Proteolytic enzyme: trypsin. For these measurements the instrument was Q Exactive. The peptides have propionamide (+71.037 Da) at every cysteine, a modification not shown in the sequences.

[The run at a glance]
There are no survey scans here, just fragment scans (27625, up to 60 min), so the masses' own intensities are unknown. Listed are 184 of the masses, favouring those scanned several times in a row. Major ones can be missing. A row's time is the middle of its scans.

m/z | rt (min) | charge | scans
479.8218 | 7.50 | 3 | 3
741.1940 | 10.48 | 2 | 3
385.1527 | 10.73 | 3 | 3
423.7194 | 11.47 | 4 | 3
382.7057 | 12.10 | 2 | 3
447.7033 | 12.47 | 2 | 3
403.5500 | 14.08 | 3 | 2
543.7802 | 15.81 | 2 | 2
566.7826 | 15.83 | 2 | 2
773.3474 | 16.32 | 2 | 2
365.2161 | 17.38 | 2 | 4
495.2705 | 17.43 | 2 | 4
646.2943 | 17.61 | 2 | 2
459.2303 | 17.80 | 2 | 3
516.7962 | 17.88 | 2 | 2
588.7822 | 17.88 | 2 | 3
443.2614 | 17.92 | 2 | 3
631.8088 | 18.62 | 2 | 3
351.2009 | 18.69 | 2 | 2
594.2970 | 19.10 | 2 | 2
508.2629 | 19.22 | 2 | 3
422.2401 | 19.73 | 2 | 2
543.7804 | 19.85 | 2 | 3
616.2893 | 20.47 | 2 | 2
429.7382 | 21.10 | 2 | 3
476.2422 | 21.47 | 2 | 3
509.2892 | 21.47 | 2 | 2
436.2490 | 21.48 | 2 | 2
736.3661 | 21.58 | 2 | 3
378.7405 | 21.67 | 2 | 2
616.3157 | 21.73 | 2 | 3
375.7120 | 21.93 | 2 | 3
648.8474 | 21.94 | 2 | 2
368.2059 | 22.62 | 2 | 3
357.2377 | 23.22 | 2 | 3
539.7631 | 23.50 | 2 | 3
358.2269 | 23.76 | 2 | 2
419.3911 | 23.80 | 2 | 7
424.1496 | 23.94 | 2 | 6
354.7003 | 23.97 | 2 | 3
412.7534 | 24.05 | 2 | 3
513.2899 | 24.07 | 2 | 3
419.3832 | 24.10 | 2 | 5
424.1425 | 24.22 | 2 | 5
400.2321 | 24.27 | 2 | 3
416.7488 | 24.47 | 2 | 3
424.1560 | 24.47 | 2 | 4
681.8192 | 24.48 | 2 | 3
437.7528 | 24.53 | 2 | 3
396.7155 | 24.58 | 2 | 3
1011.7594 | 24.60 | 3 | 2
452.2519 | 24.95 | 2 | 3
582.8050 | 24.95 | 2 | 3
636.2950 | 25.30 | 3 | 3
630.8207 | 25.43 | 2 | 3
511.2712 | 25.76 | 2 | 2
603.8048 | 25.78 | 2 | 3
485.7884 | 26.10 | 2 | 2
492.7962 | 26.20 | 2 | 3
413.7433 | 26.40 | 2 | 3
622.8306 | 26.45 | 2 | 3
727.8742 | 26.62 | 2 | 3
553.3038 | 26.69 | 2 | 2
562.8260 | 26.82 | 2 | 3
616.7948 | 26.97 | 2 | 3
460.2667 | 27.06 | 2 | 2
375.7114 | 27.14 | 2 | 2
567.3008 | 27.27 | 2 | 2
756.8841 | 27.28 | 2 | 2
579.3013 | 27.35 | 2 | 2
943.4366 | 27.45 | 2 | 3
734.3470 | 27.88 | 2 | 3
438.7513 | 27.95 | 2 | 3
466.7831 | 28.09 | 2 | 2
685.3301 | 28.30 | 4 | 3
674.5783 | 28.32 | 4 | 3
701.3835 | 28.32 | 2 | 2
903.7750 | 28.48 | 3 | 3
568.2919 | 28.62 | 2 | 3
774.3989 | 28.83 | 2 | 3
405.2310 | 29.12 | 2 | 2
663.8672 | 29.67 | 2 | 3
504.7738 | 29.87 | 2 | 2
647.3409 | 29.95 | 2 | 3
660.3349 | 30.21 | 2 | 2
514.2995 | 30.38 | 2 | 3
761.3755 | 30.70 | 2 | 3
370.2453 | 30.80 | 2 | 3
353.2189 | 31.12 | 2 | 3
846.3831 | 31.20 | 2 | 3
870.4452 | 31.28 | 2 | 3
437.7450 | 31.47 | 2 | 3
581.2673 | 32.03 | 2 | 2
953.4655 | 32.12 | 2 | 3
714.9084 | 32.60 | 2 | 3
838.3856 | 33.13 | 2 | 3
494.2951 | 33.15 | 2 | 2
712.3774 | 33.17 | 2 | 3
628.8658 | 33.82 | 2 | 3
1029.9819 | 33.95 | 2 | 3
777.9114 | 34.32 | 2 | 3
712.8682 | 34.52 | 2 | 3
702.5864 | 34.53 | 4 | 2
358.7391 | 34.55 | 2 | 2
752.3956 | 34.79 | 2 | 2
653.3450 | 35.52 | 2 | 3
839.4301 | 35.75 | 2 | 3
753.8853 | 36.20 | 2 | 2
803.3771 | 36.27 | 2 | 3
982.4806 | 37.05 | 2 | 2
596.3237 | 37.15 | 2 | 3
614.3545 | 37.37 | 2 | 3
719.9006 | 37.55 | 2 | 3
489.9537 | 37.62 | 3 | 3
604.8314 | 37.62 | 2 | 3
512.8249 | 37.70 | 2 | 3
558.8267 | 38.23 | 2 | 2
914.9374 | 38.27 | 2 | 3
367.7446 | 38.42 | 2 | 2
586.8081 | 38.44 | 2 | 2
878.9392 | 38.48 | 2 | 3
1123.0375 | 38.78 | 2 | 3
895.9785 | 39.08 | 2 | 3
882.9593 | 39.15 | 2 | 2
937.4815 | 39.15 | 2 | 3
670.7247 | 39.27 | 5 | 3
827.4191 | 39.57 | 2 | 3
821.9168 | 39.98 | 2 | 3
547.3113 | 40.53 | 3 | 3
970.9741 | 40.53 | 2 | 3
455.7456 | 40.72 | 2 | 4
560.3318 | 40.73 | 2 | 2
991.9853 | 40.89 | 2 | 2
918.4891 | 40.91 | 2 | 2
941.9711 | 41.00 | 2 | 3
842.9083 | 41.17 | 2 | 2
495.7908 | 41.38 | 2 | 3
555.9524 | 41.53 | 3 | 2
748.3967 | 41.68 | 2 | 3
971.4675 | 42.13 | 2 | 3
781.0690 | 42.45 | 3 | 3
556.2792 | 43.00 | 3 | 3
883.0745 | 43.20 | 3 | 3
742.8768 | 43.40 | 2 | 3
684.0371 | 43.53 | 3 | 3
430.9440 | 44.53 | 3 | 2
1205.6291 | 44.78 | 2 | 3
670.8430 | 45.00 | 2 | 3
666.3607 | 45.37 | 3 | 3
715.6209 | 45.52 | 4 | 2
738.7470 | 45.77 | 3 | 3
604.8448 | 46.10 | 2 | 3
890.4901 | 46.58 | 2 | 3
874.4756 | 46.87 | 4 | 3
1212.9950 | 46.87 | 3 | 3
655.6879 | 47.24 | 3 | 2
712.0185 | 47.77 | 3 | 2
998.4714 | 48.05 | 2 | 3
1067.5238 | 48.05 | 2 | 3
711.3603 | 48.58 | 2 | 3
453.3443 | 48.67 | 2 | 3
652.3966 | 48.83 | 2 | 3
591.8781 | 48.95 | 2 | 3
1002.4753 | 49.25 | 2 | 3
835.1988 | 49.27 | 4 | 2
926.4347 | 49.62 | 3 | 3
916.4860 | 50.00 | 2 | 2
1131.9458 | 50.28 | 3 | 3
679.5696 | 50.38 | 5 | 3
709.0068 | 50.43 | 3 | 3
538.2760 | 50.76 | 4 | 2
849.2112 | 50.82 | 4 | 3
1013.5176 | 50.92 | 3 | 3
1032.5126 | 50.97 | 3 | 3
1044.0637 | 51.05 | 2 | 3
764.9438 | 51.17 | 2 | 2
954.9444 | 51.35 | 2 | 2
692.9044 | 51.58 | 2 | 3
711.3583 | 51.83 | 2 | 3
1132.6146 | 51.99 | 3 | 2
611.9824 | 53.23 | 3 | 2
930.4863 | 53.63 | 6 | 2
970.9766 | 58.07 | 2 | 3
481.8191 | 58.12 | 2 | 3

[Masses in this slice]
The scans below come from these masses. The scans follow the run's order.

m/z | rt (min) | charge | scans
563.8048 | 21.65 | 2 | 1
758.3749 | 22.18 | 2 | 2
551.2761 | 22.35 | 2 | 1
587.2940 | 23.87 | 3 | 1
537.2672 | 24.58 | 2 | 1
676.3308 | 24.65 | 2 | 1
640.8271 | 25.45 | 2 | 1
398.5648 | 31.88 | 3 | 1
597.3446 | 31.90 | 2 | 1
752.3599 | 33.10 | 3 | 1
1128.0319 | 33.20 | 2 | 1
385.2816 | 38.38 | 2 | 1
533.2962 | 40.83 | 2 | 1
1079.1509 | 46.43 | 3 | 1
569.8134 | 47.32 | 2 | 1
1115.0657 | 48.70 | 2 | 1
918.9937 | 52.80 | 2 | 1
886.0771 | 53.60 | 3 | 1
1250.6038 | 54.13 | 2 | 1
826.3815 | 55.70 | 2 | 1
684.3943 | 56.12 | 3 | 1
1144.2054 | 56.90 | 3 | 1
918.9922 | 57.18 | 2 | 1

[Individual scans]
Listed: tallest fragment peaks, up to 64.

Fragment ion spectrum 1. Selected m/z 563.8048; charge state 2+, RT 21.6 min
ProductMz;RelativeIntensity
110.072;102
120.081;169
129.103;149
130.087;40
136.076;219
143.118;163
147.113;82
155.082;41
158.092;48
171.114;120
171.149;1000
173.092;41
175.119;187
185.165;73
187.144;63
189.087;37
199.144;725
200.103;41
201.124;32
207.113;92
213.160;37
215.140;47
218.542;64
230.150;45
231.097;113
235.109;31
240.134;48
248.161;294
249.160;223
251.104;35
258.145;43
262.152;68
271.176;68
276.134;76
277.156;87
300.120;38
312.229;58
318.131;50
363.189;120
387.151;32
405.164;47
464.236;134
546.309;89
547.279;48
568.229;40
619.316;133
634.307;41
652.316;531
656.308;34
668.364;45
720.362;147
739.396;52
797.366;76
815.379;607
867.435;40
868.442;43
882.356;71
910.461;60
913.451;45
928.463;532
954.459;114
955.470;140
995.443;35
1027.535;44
Suggested sequence: VVIYSTTDTK (prob. 0.99)
Peak assignments: {"147.113": "y1", "248.161": "y2", "363.189": "y3", "464.236": "y4", "652.316": "y6", "815.379": "y7", "928.463": "y8", "1027.535": "y9", "199.144": "b2", "312.229": "b3", "129.103": "y1-H2O", "130.087": "y1-NH3", "230.150": "y2-H2O", "634.307": "y6-H2O", "797.366": "y7-H2O", "910.461": "y8-H2O", "171.149": "a2", "185.165": "VI-CO internal", "189.087": "ST internal", "213.160": "VI internal", "249.160": "IY-CO internal", "251.104": "YS internal", "277.156": "IY internal", "300.120": "TTD-H2O internal", "318.131": "TTD internal", "405.164": "STTD internal", "136.076": "Imm-Y"}

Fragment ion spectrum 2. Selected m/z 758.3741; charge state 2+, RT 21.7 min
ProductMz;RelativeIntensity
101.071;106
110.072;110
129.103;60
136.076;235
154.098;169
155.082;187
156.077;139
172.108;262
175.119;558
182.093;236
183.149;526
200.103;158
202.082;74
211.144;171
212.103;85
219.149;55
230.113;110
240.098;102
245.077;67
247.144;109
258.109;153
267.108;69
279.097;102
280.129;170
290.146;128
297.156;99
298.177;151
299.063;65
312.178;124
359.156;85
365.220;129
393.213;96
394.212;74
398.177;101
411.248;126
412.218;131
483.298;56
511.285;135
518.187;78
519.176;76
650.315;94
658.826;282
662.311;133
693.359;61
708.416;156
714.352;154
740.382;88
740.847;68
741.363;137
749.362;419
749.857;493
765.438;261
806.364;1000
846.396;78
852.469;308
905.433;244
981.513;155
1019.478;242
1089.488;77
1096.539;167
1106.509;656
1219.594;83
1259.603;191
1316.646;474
Suggested sequence: QAPISNVGSGSVEDR (prob. 0.99)
Peak assignments: {"175.119": "y1", "290.146": "y2", "662.311": "y6", "806.364": "y8", "905.433": "y9", "1019.478": "y10", "1106.509": "y11", "1219.594": "y12", "1316.646": "y13", "658.826": "y13^2+", "200.103": "b2", "297.156": "b3", "1089.488": "y11-NH3", "650.315": "y13-NH3^2+", "182.093": "b2-H2O", "280.129": "b3-NH3", "393.213": "b4-NH3", "693.359": "b7-NH3", "101.071": "a1", "172.108": "a2", "749.857": "p-NH3^2+", "183.149": "PI-CO internal", "202.082": "SN internal", "211.144": "PI internal", "245.077": "ED internal", "298.177": "PIS internal", "412.218": "PISN internal", "511.285": "PISNV internal"}

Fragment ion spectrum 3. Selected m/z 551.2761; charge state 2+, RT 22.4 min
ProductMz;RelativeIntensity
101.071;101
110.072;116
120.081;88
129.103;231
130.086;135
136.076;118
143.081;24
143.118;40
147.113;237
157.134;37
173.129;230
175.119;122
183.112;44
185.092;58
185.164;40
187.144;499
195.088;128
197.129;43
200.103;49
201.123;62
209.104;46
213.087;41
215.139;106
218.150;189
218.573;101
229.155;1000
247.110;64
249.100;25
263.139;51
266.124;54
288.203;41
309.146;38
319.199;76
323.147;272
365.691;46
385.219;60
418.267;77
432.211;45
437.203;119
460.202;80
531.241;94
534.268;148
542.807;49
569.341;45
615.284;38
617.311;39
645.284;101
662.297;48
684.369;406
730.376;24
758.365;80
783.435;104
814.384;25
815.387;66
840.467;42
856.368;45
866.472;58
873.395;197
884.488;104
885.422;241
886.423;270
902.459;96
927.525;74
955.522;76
Suggested sequence: GHQHANLDPL (prob. 0.99)
Peak assignments: {"229.155": "y2", "195.088": "b2", "323.147": "b3", "460.202": "b4", "531.241": "b5", "266.124": "b5^2+", "645.284": "b6", "758.365": "b7", "873.395": "b8", "437.203": "b8^2+", "856.368": "b8-NH3", "432.211": "a4", "730.376": "a7", "101.071": "Imm-Q", "110.072": "Imm-H"}

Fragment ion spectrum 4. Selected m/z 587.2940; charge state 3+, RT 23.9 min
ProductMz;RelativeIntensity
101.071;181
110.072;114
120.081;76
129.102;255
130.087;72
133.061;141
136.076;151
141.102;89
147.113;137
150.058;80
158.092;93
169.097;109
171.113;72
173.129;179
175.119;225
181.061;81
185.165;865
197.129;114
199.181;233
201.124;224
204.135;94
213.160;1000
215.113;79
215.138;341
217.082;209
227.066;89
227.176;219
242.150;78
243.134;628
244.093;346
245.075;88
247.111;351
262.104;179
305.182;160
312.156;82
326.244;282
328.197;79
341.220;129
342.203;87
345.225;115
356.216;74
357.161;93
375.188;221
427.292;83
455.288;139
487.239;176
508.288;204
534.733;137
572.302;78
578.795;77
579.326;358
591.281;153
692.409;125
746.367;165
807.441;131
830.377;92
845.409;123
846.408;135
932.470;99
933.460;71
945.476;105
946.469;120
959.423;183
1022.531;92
Suggested sequence: DEDKLHSQDIAYVAR (prob. 0.99)
Peak assignments: {"175.119": "y1", "345.225": "y3", "508.288": "y4", "579.326": "y5", "692.409": "y6", "807.441": "y7", "1022.531": "y9", "245.075": "b2", "534.733": "b9^2+", "591.281": "b10^2+", "158.092": "y1-NH3", "328.197": "y3-NH3", "227.066": "b2-H2O", "217.082": "a2", "101.071": "Imm-Q", "110.072": "Imm-H", "136.076": "Imm-Y"}

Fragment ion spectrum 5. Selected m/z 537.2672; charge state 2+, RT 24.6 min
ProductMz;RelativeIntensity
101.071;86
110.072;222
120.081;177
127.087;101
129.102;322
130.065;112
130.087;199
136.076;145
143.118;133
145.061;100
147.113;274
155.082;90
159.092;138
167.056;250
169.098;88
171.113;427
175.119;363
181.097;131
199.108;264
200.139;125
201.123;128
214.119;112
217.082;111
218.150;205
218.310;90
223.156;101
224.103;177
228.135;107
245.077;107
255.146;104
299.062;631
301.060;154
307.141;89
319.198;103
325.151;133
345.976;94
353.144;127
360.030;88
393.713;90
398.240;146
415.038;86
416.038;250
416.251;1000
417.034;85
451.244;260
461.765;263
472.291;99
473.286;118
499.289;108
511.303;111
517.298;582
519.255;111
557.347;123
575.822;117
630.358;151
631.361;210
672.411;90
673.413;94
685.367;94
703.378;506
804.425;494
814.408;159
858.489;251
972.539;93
Suggested sequence: DGPTWTPTAK (prob. 0.99)
Peak assignments: {"147.113": "y1", "218.150": "y2", "319.198": "y3", "416.251": "y4", "517.298": "y5", "703.378": "y6", "804.425": "y7", "451.244": "y8^2+", "129.102": "y1-H2O", "130.087": "y1-NH3", "200.139": "y2-H2O", "201.123": "y2-NH3", "398.240": "y4-H2O", "499.289": "y5-H2O", "685.367": "y6-H2O", "393.713": "y7-H2O^2+", "353.144": "b4-H2O", "145.061": "a2", "159.092": "Imm-W"}

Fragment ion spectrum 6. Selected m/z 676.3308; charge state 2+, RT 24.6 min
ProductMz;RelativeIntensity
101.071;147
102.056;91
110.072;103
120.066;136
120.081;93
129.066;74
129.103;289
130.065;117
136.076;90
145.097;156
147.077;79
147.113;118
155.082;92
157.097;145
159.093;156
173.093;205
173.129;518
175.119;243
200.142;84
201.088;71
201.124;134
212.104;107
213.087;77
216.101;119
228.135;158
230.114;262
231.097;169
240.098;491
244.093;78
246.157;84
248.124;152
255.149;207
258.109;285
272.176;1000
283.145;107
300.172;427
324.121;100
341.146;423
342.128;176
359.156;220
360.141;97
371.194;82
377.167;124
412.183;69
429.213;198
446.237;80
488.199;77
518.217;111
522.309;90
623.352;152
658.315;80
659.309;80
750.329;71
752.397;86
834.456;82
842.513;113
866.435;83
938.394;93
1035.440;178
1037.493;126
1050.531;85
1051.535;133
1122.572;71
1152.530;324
Suggested sequence: none found

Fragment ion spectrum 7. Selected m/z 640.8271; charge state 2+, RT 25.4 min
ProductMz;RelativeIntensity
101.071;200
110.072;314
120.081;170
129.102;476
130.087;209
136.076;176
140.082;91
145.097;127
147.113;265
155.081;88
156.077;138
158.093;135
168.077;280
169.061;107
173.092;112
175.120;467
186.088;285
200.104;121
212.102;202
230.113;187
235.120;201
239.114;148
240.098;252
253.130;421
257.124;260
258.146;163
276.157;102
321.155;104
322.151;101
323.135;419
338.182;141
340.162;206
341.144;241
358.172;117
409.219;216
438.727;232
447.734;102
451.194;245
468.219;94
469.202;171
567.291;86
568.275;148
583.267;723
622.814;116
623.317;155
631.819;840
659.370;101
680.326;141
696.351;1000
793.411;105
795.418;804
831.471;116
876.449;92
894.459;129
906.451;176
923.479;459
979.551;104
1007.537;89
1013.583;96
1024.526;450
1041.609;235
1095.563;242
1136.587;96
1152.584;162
Suggested sequence: QGATQVICAYR (prob. 0.99)
Peak assignments: {"175.120": "y1", "338.182": "y2", "409.219": "y3", "583.267": "y4", "696.351": "y5", "795.418": "y6", "923.479": "y7", "1024.526": "y8", "1095.563": "y9", "1152.584": "y10", "186.088": "b2", "257.124": "b3", "358.172": "b4", "321.155": "y2-NH3", "906.451": "y7-NH3", "168.077": "b2-H2O", "169.061": "b2-NH3", "239.114": "b3-H2O", "240.098": "b3-NH3", "340.162": "b4-H2O", "341.144": "b4-NH3", "468.219": "b5-H2O", "469.202": "b5-NH3", "567.291": "b6-H2O", "568.275": "b6-NH3", "101.071": "a1", "158.093": "a2", "631.819": "p-H2O^2+", "145.097": "AT-CO internal", "155.081": "AT-H2O internal", "173.092": "AT internal", "212.102": "TQ-H2O internal", "230.113": "TQ internal", "136.076": "Imm-Y"}

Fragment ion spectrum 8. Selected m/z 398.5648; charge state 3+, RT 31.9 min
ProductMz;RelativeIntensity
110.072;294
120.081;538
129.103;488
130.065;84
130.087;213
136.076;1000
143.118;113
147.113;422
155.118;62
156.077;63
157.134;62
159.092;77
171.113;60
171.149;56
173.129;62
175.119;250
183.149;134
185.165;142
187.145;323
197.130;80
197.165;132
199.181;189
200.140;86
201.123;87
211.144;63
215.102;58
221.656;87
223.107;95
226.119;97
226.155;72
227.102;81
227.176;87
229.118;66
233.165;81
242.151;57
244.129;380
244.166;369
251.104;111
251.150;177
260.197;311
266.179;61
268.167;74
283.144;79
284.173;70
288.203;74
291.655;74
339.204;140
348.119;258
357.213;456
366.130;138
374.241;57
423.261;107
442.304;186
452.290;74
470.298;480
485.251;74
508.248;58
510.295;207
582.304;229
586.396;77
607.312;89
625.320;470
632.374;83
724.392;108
Suggested sequence: KDLIVDSYLK (prob. 0.99)
Peak assignments: {"147.113": "y1", "260.197": "y2", "423.261": "y3", "510.295": "y4", "625.320": "y5", "724.392": "y6", "244.129": "b2", "357.213": "b3", "470.298": "b4", "129.103": "y1-H2O", "130.087": "y1-NH3", "607.312": "y5-H2O", "226.119": "b2-H2O", "227.102": "b2-NH3", "339.204": "b3-H2O", "452.290": "b4-H2O", "442.304": "a4", "199.181": "LI-CO internal", "201.123": "DL-CO internal", "215.102": "VD internal", "223.107": "SY-CO internal", "227.176": "LI internal", "229.118": "DL internal", "251.104": "SY internal", "348.119": "DSY-H2O internal", "366.130": "DSY internal", "136.076": "Imm-Y"}

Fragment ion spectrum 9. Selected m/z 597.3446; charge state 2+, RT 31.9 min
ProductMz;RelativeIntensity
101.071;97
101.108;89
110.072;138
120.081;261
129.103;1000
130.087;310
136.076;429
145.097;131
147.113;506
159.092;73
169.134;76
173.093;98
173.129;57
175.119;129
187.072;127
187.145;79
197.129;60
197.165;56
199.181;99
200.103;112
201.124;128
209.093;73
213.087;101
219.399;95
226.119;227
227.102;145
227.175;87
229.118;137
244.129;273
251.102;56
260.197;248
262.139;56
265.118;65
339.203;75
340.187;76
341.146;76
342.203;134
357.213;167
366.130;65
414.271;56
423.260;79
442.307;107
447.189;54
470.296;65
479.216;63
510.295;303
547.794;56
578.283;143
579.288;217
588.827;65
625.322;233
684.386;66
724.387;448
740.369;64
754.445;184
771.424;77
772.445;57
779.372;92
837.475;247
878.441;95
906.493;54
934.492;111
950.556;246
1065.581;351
The same neutral mass as scan 8, in a different charge state and at about the same time. The peaks in common include scan 8's b3, b4, y1, y2, y3, y4, y5 and y6.
Suggested sequence: KDLIVDSYLK (prob. 0.99)
Peak assignments: {"147.113": "y1", "260.197": "y2", "423.260": "y3", "510.295": "y4", "625.322": "y5", "724.387": "y6", "837.475": "y7", "950.556": "y8", "1065.581": "y9", "244.129": "b2", "357.213": "b3", "470.296": "b4", "684.386": "b6", "771.424": "b7", "934.492": "b8", "129.103": "y1-H2O", "130.087": "y1-NH3", "226.119": "b2-H2O", "227.102": "b2-NH3", "339.203": "b3-H2O", "340.187": "b3-NH3", "101.108": "a1", "906.493": "a8", "588.827": "p-NH3^2+", "199.181": "LI-CO internal", "201.124": "DL-CO internal", "227.175": "LI internal", "229.118": "DL internal", "251.102": "SY internal", "342.203": "DLI internal", "366.130": "DSY internal", "479.216": "DSYL internal", "136.076": "Imm-Y"}

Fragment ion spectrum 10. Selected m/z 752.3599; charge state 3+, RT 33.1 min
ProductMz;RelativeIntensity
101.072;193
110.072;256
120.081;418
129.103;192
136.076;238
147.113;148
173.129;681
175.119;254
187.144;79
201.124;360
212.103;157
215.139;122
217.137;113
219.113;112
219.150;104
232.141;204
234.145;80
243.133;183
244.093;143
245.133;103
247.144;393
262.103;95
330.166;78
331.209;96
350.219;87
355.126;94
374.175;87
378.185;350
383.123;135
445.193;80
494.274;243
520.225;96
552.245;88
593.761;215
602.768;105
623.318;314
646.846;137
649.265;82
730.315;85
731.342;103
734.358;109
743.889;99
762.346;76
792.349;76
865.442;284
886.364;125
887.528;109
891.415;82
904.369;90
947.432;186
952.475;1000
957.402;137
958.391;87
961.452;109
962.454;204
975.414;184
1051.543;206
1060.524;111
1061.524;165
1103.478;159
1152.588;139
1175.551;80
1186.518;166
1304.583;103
Suggested sequence: FATTHGDSSAQTVSLEEYVGR (prob. 0.99)
Peak assignments: {"175.119": "y1", "232.141": "y2", "331.209": "y3", "494.274": "y4", "623.318": "y5", "865.442": "y7", "952.475": "y8", "1051.543": "y9", "1152.588": "y10", "219.113": "b2", "730.315": "b7", "975.414": "b10", "1103.478": "b11", "552.245": "b11^2+", "602.768": "b12^2+", "886.364": "b9-H2O", "957.402": "b10-H2O", "1186.518": "b12-H2O", "593.761": "b12-H2O^2+", "173.129": "TV-CO internal", "201.124": "TV internal", "215.139": "LE-CO internal", "243.133": "LE internal", "330.166": "SLE internal", "101.072": "Imm-Q", "110.072": "Imm-H", "120.081": "Imm-F", "136.076": "Imm-Y"}

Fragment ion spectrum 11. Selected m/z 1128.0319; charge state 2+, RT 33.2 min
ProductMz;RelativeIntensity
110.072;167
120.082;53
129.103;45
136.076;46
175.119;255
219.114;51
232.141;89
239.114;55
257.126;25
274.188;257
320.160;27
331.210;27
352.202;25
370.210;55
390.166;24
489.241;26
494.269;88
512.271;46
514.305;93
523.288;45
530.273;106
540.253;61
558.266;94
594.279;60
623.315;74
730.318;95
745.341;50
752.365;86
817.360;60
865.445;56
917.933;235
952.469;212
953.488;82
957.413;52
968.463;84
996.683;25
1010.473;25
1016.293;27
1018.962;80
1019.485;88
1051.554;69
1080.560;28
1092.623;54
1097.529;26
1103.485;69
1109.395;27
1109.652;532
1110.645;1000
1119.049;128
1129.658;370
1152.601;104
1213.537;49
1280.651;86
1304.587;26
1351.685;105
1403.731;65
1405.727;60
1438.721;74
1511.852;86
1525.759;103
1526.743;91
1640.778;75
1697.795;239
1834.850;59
The same neutral mass as scan 10, in a different charge state and at about the same time. Shared peaks include that scan's y2, y3, y4, y5, y7, y8, y9 and y10.
Suggested sequence: FATTHGDSSAQTVSLEEYVGR (prob. 0.99)
Peak assignments: {"175.119": "y1", "232.141": "y2", "331.210": "y3", "494.269": "y4", "623.315": "y5", "752.365": "y6", "865.445": "y7", "952.469": "y8", "1051.554": "y9", "1152.601": "y10", "1280.651": "y11", "1351.685": "y12", "1438.721": "y13", "1525.759": "y14", "1640.778": "y15", "1697.795": "y16", "1834.850": "y17", "917.933": "y17^2+", "968.463": "y18^2+", "1018.962": "y19^2+", "219.114": "b2", "320.160": "b3", "558.266": "b5", "730.318": "b7", "817.360": "b8", "1103.485": "b11", "1010.473": "y19-NH3^2+", "540.253": "b5-H2O", "957.413": "b10-H2O", "530.273": "a5", "1119.049": "p-H2O^2+", "239.114": "TH internal", "110.072": "Imm-H", "120.082": "Imm-F", "136.076": "Imm-Y"}

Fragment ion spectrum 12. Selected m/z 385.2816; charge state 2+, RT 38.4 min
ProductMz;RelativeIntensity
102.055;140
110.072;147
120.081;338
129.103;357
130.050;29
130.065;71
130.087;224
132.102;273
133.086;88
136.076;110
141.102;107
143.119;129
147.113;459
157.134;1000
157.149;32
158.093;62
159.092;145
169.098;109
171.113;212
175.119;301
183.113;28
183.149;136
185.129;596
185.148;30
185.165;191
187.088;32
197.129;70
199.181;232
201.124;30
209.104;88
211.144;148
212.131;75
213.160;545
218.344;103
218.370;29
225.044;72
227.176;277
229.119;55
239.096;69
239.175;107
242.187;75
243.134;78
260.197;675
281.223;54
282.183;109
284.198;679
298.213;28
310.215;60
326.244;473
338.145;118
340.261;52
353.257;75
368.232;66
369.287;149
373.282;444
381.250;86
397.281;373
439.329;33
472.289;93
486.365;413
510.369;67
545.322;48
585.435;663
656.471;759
Suggested sequence: LAVLLLK (prob. 0.50); or IAVLLIK (prob. 0.50)
Peak assignments for the first candidate: {"147.113": "y1", "260.197": "y2", "373.282": "y3", "486.365": "y4", "585.435": "y5", "656.471": "y6", "185.129": "b2", "284.198": "b3", "397.281": "b4", "510.369": "b5", "129.103": "y1-H2O", "130.087": "y1-NH3", "242.187": "y2-H2O", "157.134": "a2", "369.287": "a4", "143.119": "AV-CO internal", "171.113": "AV internal", "185.165": "VL-CO internal", "199.181": "LL-CO internal", "213.160": "VL internal", "227.176": "LL internal", "326.244": "VLL internal", "340.261": "LLL internal", "439.329": "VLLL internal"}

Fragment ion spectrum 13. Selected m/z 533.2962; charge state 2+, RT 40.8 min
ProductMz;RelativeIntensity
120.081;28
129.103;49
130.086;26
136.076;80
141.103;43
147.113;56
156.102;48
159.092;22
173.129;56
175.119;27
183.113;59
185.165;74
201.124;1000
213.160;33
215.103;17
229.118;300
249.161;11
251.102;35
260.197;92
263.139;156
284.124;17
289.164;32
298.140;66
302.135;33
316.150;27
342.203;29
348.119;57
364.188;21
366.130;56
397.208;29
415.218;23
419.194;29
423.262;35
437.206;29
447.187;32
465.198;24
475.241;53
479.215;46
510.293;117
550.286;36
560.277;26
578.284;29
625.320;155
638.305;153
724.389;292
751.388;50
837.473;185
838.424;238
Compared with scan 8, the neutral mass is about 128.09 Da lighter. Recurring here: scan 8's y1, y2, y3, y4, y5 and y6. Moved by the same mass: that scan's b3 to 229.118 (b2 here), b4 to 342.203 (b3 here).
Suggested sequence: DLIVDSYLK (prob. 0.99)
Peak assignments: {"147.113": "y1", "260.197": "y2", "423.262": "y3", "510.293": "y4", "625.320": "y5", "724.389": "y6", "837.473": "y7", "229.118": "b2", "342.203": "b3", "129.103": "y1-H2O", "130.086": "y1-NH3", "201.124": "a2", "185.165": "IV-CO internal", "213.160": "IV internal", "215.103": "VD internal", "251.102": "SY internal", "284.124": "VDS-H2O internal", "302.135": "VDS internal", "348.119": "DSY-H2O internal", "364.188": "SYL internal", "366.130": "DSY internal", "415.218": "IVDS internal", "465.198": "VDSY internal", "479.215": "DSYL internal", "136.076": "Imm-Y"}

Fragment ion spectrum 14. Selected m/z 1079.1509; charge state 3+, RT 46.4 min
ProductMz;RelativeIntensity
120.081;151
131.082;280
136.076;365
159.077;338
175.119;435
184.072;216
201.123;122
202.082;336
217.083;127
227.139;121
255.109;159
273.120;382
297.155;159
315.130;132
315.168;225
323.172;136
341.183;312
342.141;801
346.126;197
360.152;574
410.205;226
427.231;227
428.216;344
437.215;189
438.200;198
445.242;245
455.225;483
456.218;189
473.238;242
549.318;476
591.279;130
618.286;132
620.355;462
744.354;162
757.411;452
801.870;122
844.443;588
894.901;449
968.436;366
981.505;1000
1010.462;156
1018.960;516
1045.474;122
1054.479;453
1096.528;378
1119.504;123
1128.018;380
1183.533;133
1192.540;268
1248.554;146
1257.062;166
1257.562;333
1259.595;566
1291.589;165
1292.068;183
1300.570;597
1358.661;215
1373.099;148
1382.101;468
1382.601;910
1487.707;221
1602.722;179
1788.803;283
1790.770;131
Suggested sequence: SANSLYSEEFATFGEDEVYDHSHAGGFIR (prob. 0.99)
Peak assignments: {"175.119": "y1", "549.318": "y5", "620.355": "y6", "757.411": "y7", "844.443": "y8", "981.505": "y9", "1096.528": "y10", "1259.595": "y11", "1358.661": "y12", "1487.707": "y13", "744.354": "y13^2+", "1602.722": "y14", "801.870": "y14^2+", "1788.803": "y16", "894.901": "y16^2+", "968.436": "y17^2+", "1018.960": "y18^2+", "1054.479": "y19^2+", "1128.018": "y20^2+", "1192.540": "y21^2+", "1257.062": "y22^2+", "1382.101": "y24^2+", "159.077": "b2", "273.120": "b3", "360.152": "b4", "473.238": "b5", "1300.570": "b12", "1045.474": "y19-H2O^2+", "1119.504": "y20-NH3^2+", "1183.533": "y21-H2O^2+", "1248.554": "y22-NH3^2+", "1292.068": "y23-NH3^2+", "1373.099": "y24-H2O^2+", "255.109": "b3-H2O", "342.141": "b4-H2O", "455.225": "b5-H2O", "618.286": "b6-H2O", "131.082": "a2", "445.242": "a5", "184.072": "NS-H2O internal", "201.123": "SL internal", "202.082": "NS internal", "217.083": "SE internal", "297.155": "NSL-H2O internal", "315.168": "NSL internal", "346.126": "SEE internal", "120.081": "Imm-F", "136.076": "Imm-Y", "1257.562": "y22^2+ isotope", "1382.601": "y24^2+ isotope"}

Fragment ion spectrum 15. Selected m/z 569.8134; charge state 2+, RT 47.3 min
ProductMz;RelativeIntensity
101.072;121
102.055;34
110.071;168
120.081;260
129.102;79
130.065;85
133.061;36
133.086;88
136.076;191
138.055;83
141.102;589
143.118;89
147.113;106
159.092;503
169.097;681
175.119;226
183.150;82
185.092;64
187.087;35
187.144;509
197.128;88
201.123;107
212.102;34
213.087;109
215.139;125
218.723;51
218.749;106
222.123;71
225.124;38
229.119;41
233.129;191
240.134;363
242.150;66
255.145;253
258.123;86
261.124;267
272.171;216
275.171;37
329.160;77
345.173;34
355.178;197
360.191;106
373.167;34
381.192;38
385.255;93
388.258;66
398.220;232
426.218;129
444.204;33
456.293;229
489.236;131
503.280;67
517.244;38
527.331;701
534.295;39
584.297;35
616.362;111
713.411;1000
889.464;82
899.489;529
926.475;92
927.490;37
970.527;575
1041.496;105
Suggested sequence: APAWWAALPR (prob. 0.99)
Peak assignments: {"175.119": "y1", "272.171": "y2", "385.255": "y3", "456.293": "y4", "527.331": "y5", "713.411": "y6", "899.489": "y7", "970.527": "y8", "534.295": "y9^2+", "169.097": "b2", "240.134": "b3", "426.218": "b4", "255.145": "y2-NH3", "222.123": "b3-H2O", "141.102": "a2", "398.220": "a4", "258.123": "AW internal", "329.160": "WAA internal", "345.173": "WW-CO internal", "355.178": "PAW internal", "373.167": "WW internal", "444.204": "AWW internal", "159.092": "Imm-W"}

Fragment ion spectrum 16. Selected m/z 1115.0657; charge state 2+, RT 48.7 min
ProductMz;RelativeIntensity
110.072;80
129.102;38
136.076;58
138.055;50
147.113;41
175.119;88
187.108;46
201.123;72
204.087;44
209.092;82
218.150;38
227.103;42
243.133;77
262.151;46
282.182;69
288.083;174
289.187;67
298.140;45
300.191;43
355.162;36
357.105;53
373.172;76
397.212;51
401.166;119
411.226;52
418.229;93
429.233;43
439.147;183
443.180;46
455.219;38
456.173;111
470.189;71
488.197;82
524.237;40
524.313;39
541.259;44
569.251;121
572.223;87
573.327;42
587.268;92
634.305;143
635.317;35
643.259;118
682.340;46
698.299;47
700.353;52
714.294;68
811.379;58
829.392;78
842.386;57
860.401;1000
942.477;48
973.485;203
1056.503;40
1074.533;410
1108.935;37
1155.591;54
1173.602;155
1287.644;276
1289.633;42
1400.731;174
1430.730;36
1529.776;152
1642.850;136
Suggested sequence: GDDISVLELNVTLPESEEAAK (prob. 0.99)
Peak assignments: {"147.113": "y1", "218.150": "y2", "289.187": "y3", "418.229": "y4", "634.305": "y6", "860.401": "y8", "973.485": "y9", "1074.533": "y10", "1173.602": "y11", "1287.644": "y12", "1400.731": "y13", "1529.776": "y14", "1642.850": "y15", "288.083": "b3", "401.166": "b4", "488.197": "b5", "587.268": "b6", "700.353": "b7", "829.392": "b8", "942.477": "b9", "1155.591": "b11", "129.102": "y1-H2O", "201.123": "y2-NH3", "842.386": "y8-H2O", "635.317": "y12-H2O^2+", "470.189": "b5-H2O", "682.340": "b7-H2O", "811.379": "b8-H2O", "373.172": "a4", "187.108": "SV internal", "209.092": "PE-H2O internal", "227.103": "PE internal", "243.133": "LE internal", "282.182": "ISV-H2O internal", "300.191": "ISV internal", "429.233": "SVLE internal", "443.180": "PESE internal", "572.223": "PESEE internal", "643.259": "PESEEA internal"}

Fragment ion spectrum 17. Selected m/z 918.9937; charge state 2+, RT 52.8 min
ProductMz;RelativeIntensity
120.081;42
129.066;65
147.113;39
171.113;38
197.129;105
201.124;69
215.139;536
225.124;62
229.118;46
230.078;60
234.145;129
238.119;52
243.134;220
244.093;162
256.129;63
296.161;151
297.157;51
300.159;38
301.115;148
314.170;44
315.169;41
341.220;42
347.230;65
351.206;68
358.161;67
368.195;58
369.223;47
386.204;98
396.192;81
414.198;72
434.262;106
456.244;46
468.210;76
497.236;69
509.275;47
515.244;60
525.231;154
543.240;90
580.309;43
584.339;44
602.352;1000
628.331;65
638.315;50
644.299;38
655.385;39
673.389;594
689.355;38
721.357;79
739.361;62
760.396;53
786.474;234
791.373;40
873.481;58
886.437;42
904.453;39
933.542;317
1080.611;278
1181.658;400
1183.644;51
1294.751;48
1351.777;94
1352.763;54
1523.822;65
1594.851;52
Suggested sequence: EIAGDGLTFFIAPASISK (prob. 0.99)
Peak assignments: {"147.113": "y1", "234.145": "y2", "347.230": "y3", "434.262": "y4", "602.352": "y6", "673.389": "y7", "786.474": "y8", "933.542": "y9", "1080.611": "y10", "1181.658": "y11", "1294.751": "y12", "1523.822": "y15", "1594.851": "y16", "243.134": "b2", "314.170": "b3", "543.240": "b6", "584.339": "y6-H2O", "655.385": "y7-H2O", "225.124": "b2-H2O", "296.161": "b3-H2O", "468.210": "b5-H2O", "525.231": "b6-H2O", "638.315": "b7-H2O", "739.361": "b8-H2O", "886.437": "b9-H2O", "215.139": "a2", "515.244": "a6", "129.066": "AG internal", "171.113": "GL internal", "201.124": "SI internal", "230.078": "GDG internal", "238.119": "PAS-H2O internal", "244.093": "AGD internal", "256.129": "PAS internal", "301.115": "AGDG internal", "396.192": "TFF internal", "456.244": "PASIS internal", "509.275": "LTFF internal", "120.081": "Imm-F"}

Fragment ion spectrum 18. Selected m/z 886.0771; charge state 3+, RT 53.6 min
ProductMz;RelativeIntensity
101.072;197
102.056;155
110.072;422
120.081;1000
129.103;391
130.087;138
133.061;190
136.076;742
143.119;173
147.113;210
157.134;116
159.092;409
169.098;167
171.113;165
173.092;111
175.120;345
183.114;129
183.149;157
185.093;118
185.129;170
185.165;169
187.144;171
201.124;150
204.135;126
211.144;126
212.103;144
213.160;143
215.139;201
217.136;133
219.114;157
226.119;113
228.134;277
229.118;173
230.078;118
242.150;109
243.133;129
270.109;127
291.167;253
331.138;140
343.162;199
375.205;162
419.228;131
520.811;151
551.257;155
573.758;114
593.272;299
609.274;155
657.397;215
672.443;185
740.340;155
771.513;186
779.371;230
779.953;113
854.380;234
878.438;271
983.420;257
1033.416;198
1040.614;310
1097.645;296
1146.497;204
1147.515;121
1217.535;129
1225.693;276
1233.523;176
Suggested sequence: LNDTAFAVFGLGDTSYENFCQSGK selected as M+1 (prob. 0.99)
Peak assignments: {"147.113": "y1", "204.135": "y2", "291.167": "y3", "419.228": "y4", "593.272": "y5", "740.340": "y6", "854.380": "y7", "983.420": "y8", "1146.497": "y9", "1233.523": "y10", "228.134": "b2", "343.162": "b3", "129.103": "y1-H2O", "130.087": "y1-NH3", "375.205": "AVFG internal", "101.072": "Imm-Q", "102.056": "Imm-E", "120.081": "Imm-F", "136.076": "Imm-Y"}

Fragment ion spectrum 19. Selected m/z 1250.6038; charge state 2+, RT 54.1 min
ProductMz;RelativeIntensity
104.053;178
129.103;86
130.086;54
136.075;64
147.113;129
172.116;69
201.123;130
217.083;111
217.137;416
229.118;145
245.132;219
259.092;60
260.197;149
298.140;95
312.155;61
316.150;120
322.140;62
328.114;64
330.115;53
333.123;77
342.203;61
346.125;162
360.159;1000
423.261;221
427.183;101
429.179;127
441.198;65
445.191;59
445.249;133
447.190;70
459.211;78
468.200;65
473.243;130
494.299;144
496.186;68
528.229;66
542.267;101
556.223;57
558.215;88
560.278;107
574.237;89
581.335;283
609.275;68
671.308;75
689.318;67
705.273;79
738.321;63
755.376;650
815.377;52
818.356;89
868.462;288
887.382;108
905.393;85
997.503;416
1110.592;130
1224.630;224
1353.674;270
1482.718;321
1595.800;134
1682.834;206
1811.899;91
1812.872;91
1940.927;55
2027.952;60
Suggested sequence: MIDLSEESLEENIEICSAYLK (prob. 0.99)
Peak assignments: {"147.113": "y1", "260.197": "y2", "423.261": "y3", "494.299": "y4", "581.335": "y5", "755.376": "y6", "868.462": "y7", "997.503": "y8", "1110.592": "y9", "1224.630": "y10", "1353.674": "y11", "1482.718": "y12", "1595.800": "y13", "1682.834": "y14", "1940.927": "y16", "2027.952": "y17", "245.132": "b2", "360.159": "b3", "473.243": "b4", "560.278": "b5", "689.318": "b6", "818.356": "b7", "905.393": "b8", "129.103": "y1-H2O", "130.086": "y1-NH3", "542.267": "b5-H2O", "671.308": "b6-H2O", "887.382": "b8-H2O", "217.137": "a2", "445.249": "a4", "201.123": "LS internal", "217.083": "SE internal", "229.118": "ID internal", "259.092": "EE internal", "298.140": "DLS-H2O internal", "316.150": "DLS internal", "322.140": "SAY internal", "328.114": "SEE-H2O internal", "333.123": "CSA internal", "342.203": "IDL internal", "346.125": "SEE internal", "445.191": "DLSE internal", "459.211": "LSEE internal", "496.186": "CSAY internal", "104.053": "Imm-M", "136.075": "Imm-Y"}

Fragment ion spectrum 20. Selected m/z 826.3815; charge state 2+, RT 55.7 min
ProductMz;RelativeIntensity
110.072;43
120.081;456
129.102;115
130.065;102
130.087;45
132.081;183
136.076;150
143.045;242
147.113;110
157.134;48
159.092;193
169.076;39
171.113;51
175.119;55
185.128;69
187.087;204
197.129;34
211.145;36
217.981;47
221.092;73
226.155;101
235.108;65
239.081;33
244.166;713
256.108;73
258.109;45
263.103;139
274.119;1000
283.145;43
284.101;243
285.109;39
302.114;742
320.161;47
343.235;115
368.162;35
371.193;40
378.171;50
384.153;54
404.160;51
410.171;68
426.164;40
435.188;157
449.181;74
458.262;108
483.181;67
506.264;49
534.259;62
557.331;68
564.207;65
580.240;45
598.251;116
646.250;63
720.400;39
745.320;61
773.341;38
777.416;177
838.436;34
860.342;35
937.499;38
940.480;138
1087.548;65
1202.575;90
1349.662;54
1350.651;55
Suggested sequence: DWFDFYGYVDVPK selected as M+1 (prob. 0.99)
Peak assignments: {"147.113": "y1", "244.166": "y2", "343.235": "y3", "458.262": "y4", "557.331": "y5", "720.400": "y6", "777.416": "y7", "940.480": "y8", "1087.548": "y9", "1202.575": "y10", "302.114": "b2", "449.181": "b3", "564.207": "b4", "129.102": "y1-H2O", "130.087": "y1-NH3", "226.155": "y2-H2O", "284.101": "b2-H2O", "274.119": "a2", "197.129": "VP internal", "221.092": "YG internal", "235.108": "FD-CO internal", "263.103": "FD internal", "320.161": "GYV internal", "368.162": "FYG internal", "384.153": "YGY internal", "410.171": "FDF internal", "426.164": "DFY internal", "435.188": "GYVD internal", "120.081": "Imm-F", "136.076": "Imm-Y", "159.092": "Imm-W"}

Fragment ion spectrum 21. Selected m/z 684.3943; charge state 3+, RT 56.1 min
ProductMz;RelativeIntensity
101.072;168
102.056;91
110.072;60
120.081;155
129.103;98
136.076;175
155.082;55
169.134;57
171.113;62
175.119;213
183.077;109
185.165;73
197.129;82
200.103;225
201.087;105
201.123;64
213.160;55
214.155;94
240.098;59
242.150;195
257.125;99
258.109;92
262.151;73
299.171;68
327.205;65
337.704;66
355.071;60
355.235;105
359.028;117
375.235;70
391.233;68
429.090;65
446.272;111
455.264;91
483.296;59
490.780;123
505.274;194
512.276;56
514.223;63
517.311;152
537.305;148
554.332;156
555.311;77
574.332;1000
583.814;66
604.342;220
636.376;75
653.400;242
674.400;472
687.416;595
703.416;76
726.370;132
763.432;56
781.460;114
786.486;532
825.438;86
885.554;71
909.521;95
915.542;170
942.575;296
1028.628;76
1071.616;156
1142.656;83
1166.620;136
Suggested sequence: QLIQAVQQAEGVVLGAALSR (prob. 0.99)
Peak assignments: {"175.119": "y1", "262.151": "y2", "375.235": "y3", "446.272": "y4", "517.311": "y5", "574.332": "y6", "687.416": "y7", "786.486": "y8", "885.554": "y9", "942.575": "y10", "1071.616": "y11", "1142.656": "y12", "242.150": "b2", "355.235": "b3", "483.296": "b4", "554.332": "b5", "653.400": "b6", "781.460": "b7", "909.521": "b8", "1166.620": "b11", "537.305": "b5-NH3", "636.376": "b6-NH3", "101.072": "a1", "214.155": "a2", "171.113": "AV internal", "183.077": "AE-H2O internal", "185.165": "VL-CO internal", "200.103": "QA internal", "201.087": "AE internal", "201.123": "LS internal", "213.160": "VL internal", "240.098": "AEG-H2O internal", "257.125": "QQ internal", "258.109": "AEG internal", "299.171": "QAV internal", "102.056": "Imm-E"}

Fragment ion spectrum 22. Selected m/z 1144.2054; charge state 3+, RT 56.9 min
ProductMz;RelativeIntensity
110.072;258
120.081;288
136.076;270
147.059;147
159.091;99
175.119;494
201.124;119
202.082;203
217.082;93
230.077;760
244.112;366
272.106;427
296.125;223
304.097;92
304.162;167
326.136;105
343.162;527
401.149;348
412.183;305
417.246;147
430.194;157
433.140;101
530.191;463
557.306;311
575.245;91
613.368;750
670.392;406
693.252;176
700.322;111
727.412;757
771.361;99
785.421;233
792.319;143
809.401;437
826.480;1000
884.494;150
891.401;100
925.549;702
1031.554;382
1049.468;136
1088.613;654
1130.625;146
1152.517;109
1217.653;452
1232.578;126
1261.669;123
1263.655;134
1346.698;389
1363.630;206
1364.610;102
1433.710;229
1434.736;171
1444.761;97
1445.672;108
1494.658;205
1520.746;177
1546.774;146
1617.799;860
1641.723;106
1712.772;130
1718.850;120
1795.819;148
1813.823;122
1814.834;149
Suggested sequence: NDLSYAGNFLHMMFATPCEEYVVNPVLER (prob. 0.99)
Peak assignments: {"175.119": "y1", "304.162": "y2", "417.246": "y3", "613.368": "y5", "727.412": "y6", "826.480": "y7", "925.549": "y8", "1088.613": "y9", "1217.653": "y10", "1346.698": "y11", "1520.746": "y12", "1617.799": "y13", "809.401": "y13^2+", "1718.850": "y14", "230.077": "b2", "343.162": "b3", "430.194": "b4", "1232.578": "b11", "1494.658": "b13", "1641.723": "b14", "1712.772": "b15", "1813.823": "b16", "326.136": "b3-NH3", "412.183": "b4-H2O", "575.245": "b5-H2O", "202.082": "a2", "201.124": "LS internal", "244.112": "PC-CO internal", "272.106": "PC internal", "304.097": "CE internal", "401.149": "PCE internal", "433.140": "CEE internal", "530.191": "PCEE internal", "693.252": "PCEEY internal", "110.072": "Imm-H", "120.081": "Imm-F", "136.076": "Imm-Y", "1814.834": "b16 isotope"}
Likely interfering peptide: SEGNGVYTVGITEHAQELLGDMVFVDLPEVGR (3+, m/z 1144.57): b2 217.082, y5 557.306, y6 670.392, y7 785.421, y9 1031.554, y10 1130.625, y11 1261.669, y13 1433.710

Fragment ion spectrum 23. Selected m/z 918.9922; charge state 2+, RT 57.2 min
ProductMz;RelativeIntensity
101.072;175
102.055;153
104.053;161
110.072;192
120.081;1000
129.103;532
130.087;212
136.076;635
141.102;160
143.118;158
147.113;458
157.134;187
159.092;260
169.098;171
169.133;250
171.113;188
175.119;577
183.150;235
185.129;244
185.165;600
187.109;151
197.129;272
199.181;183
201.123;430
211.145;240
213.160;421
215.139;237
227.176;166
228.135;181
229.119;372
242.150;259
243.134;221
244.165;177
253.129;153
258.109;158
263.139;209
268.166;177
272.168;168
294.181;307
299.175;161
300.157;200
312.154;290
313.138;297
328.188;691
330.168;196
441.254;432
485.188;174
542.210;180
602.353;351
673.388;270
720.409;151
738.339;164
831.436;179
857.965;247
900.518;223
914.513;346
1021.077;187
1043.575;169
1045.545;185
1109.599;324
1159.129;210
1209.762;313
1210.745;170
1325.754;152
The same precursor as scan 17, but 4 min later. Recurring here: that scan's b2, y1, y6 and y7.
Suggested sequence: EIAGDGLTFFIAPASISK (prob. 0.60); or another sequence or form (prob. 0.40)
Peak assignments: {"147.113": "y1", "602.353": "y6", "673.388": "y7", "243.134": "b2", "129.103": "y1-H2O", "130.087": "y1-NH3", "102.055": "a1", "215.139": "a2", "120.081": "Imm-F"}

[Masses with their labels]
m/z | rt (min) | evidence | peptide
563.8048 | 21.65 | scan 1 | VVIYSTTDTK
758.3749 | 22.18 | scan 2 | QAPISNVGSGSVEDR
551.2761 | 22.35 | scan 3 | GHQHANLDPL
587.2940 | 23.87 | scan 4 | DEDKLHSQDIAYVAR
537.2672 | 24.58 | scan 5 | DGPTWTPTAK
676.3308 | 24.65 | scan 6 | no label
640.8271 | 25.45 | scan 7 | QGATQVICAYR
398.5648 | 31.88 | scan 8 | KDLIVDSYLK
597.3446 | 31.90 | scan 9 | KDLIVDSYLK
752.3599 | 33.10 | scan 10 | FATTHGDSSAQTVSLEEYVGR
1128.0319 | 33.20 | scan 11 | FATTHGDSSAQTVSLEEYVGR
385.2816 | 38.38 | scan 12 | LAVLLLK (I or L uncertain)
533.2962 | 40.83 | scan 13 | DLIVDSYLK
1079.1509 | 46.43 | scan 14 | SANSLYSEEFATFGEDEVYDHSHAGGFIR
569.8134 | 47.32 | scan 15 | APAWWAALPR
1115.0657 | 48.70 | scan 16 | GDDISVLELNVTLPESEEAAK
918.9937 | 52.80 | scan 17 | EIAGDGLTFFIAPASISK
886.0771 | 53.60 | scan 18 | LNDTAFAVFGLGDTSYENFCQSGK selected as M+1
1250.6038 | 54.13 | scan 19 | MIDLSEESLEENIEICSAYLK
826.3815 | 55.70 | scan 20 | DWFDFYGYVDVPK selected as M+1
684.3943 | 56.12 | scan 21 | QLIQAVQQAEGVVLGAALSR
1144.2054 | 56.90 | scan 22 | NDLSYAGNFLHMMFATPCEEYVVNPVLER
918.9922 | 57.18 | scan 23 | EIAGDGLTFFIAPASISK (uncertain)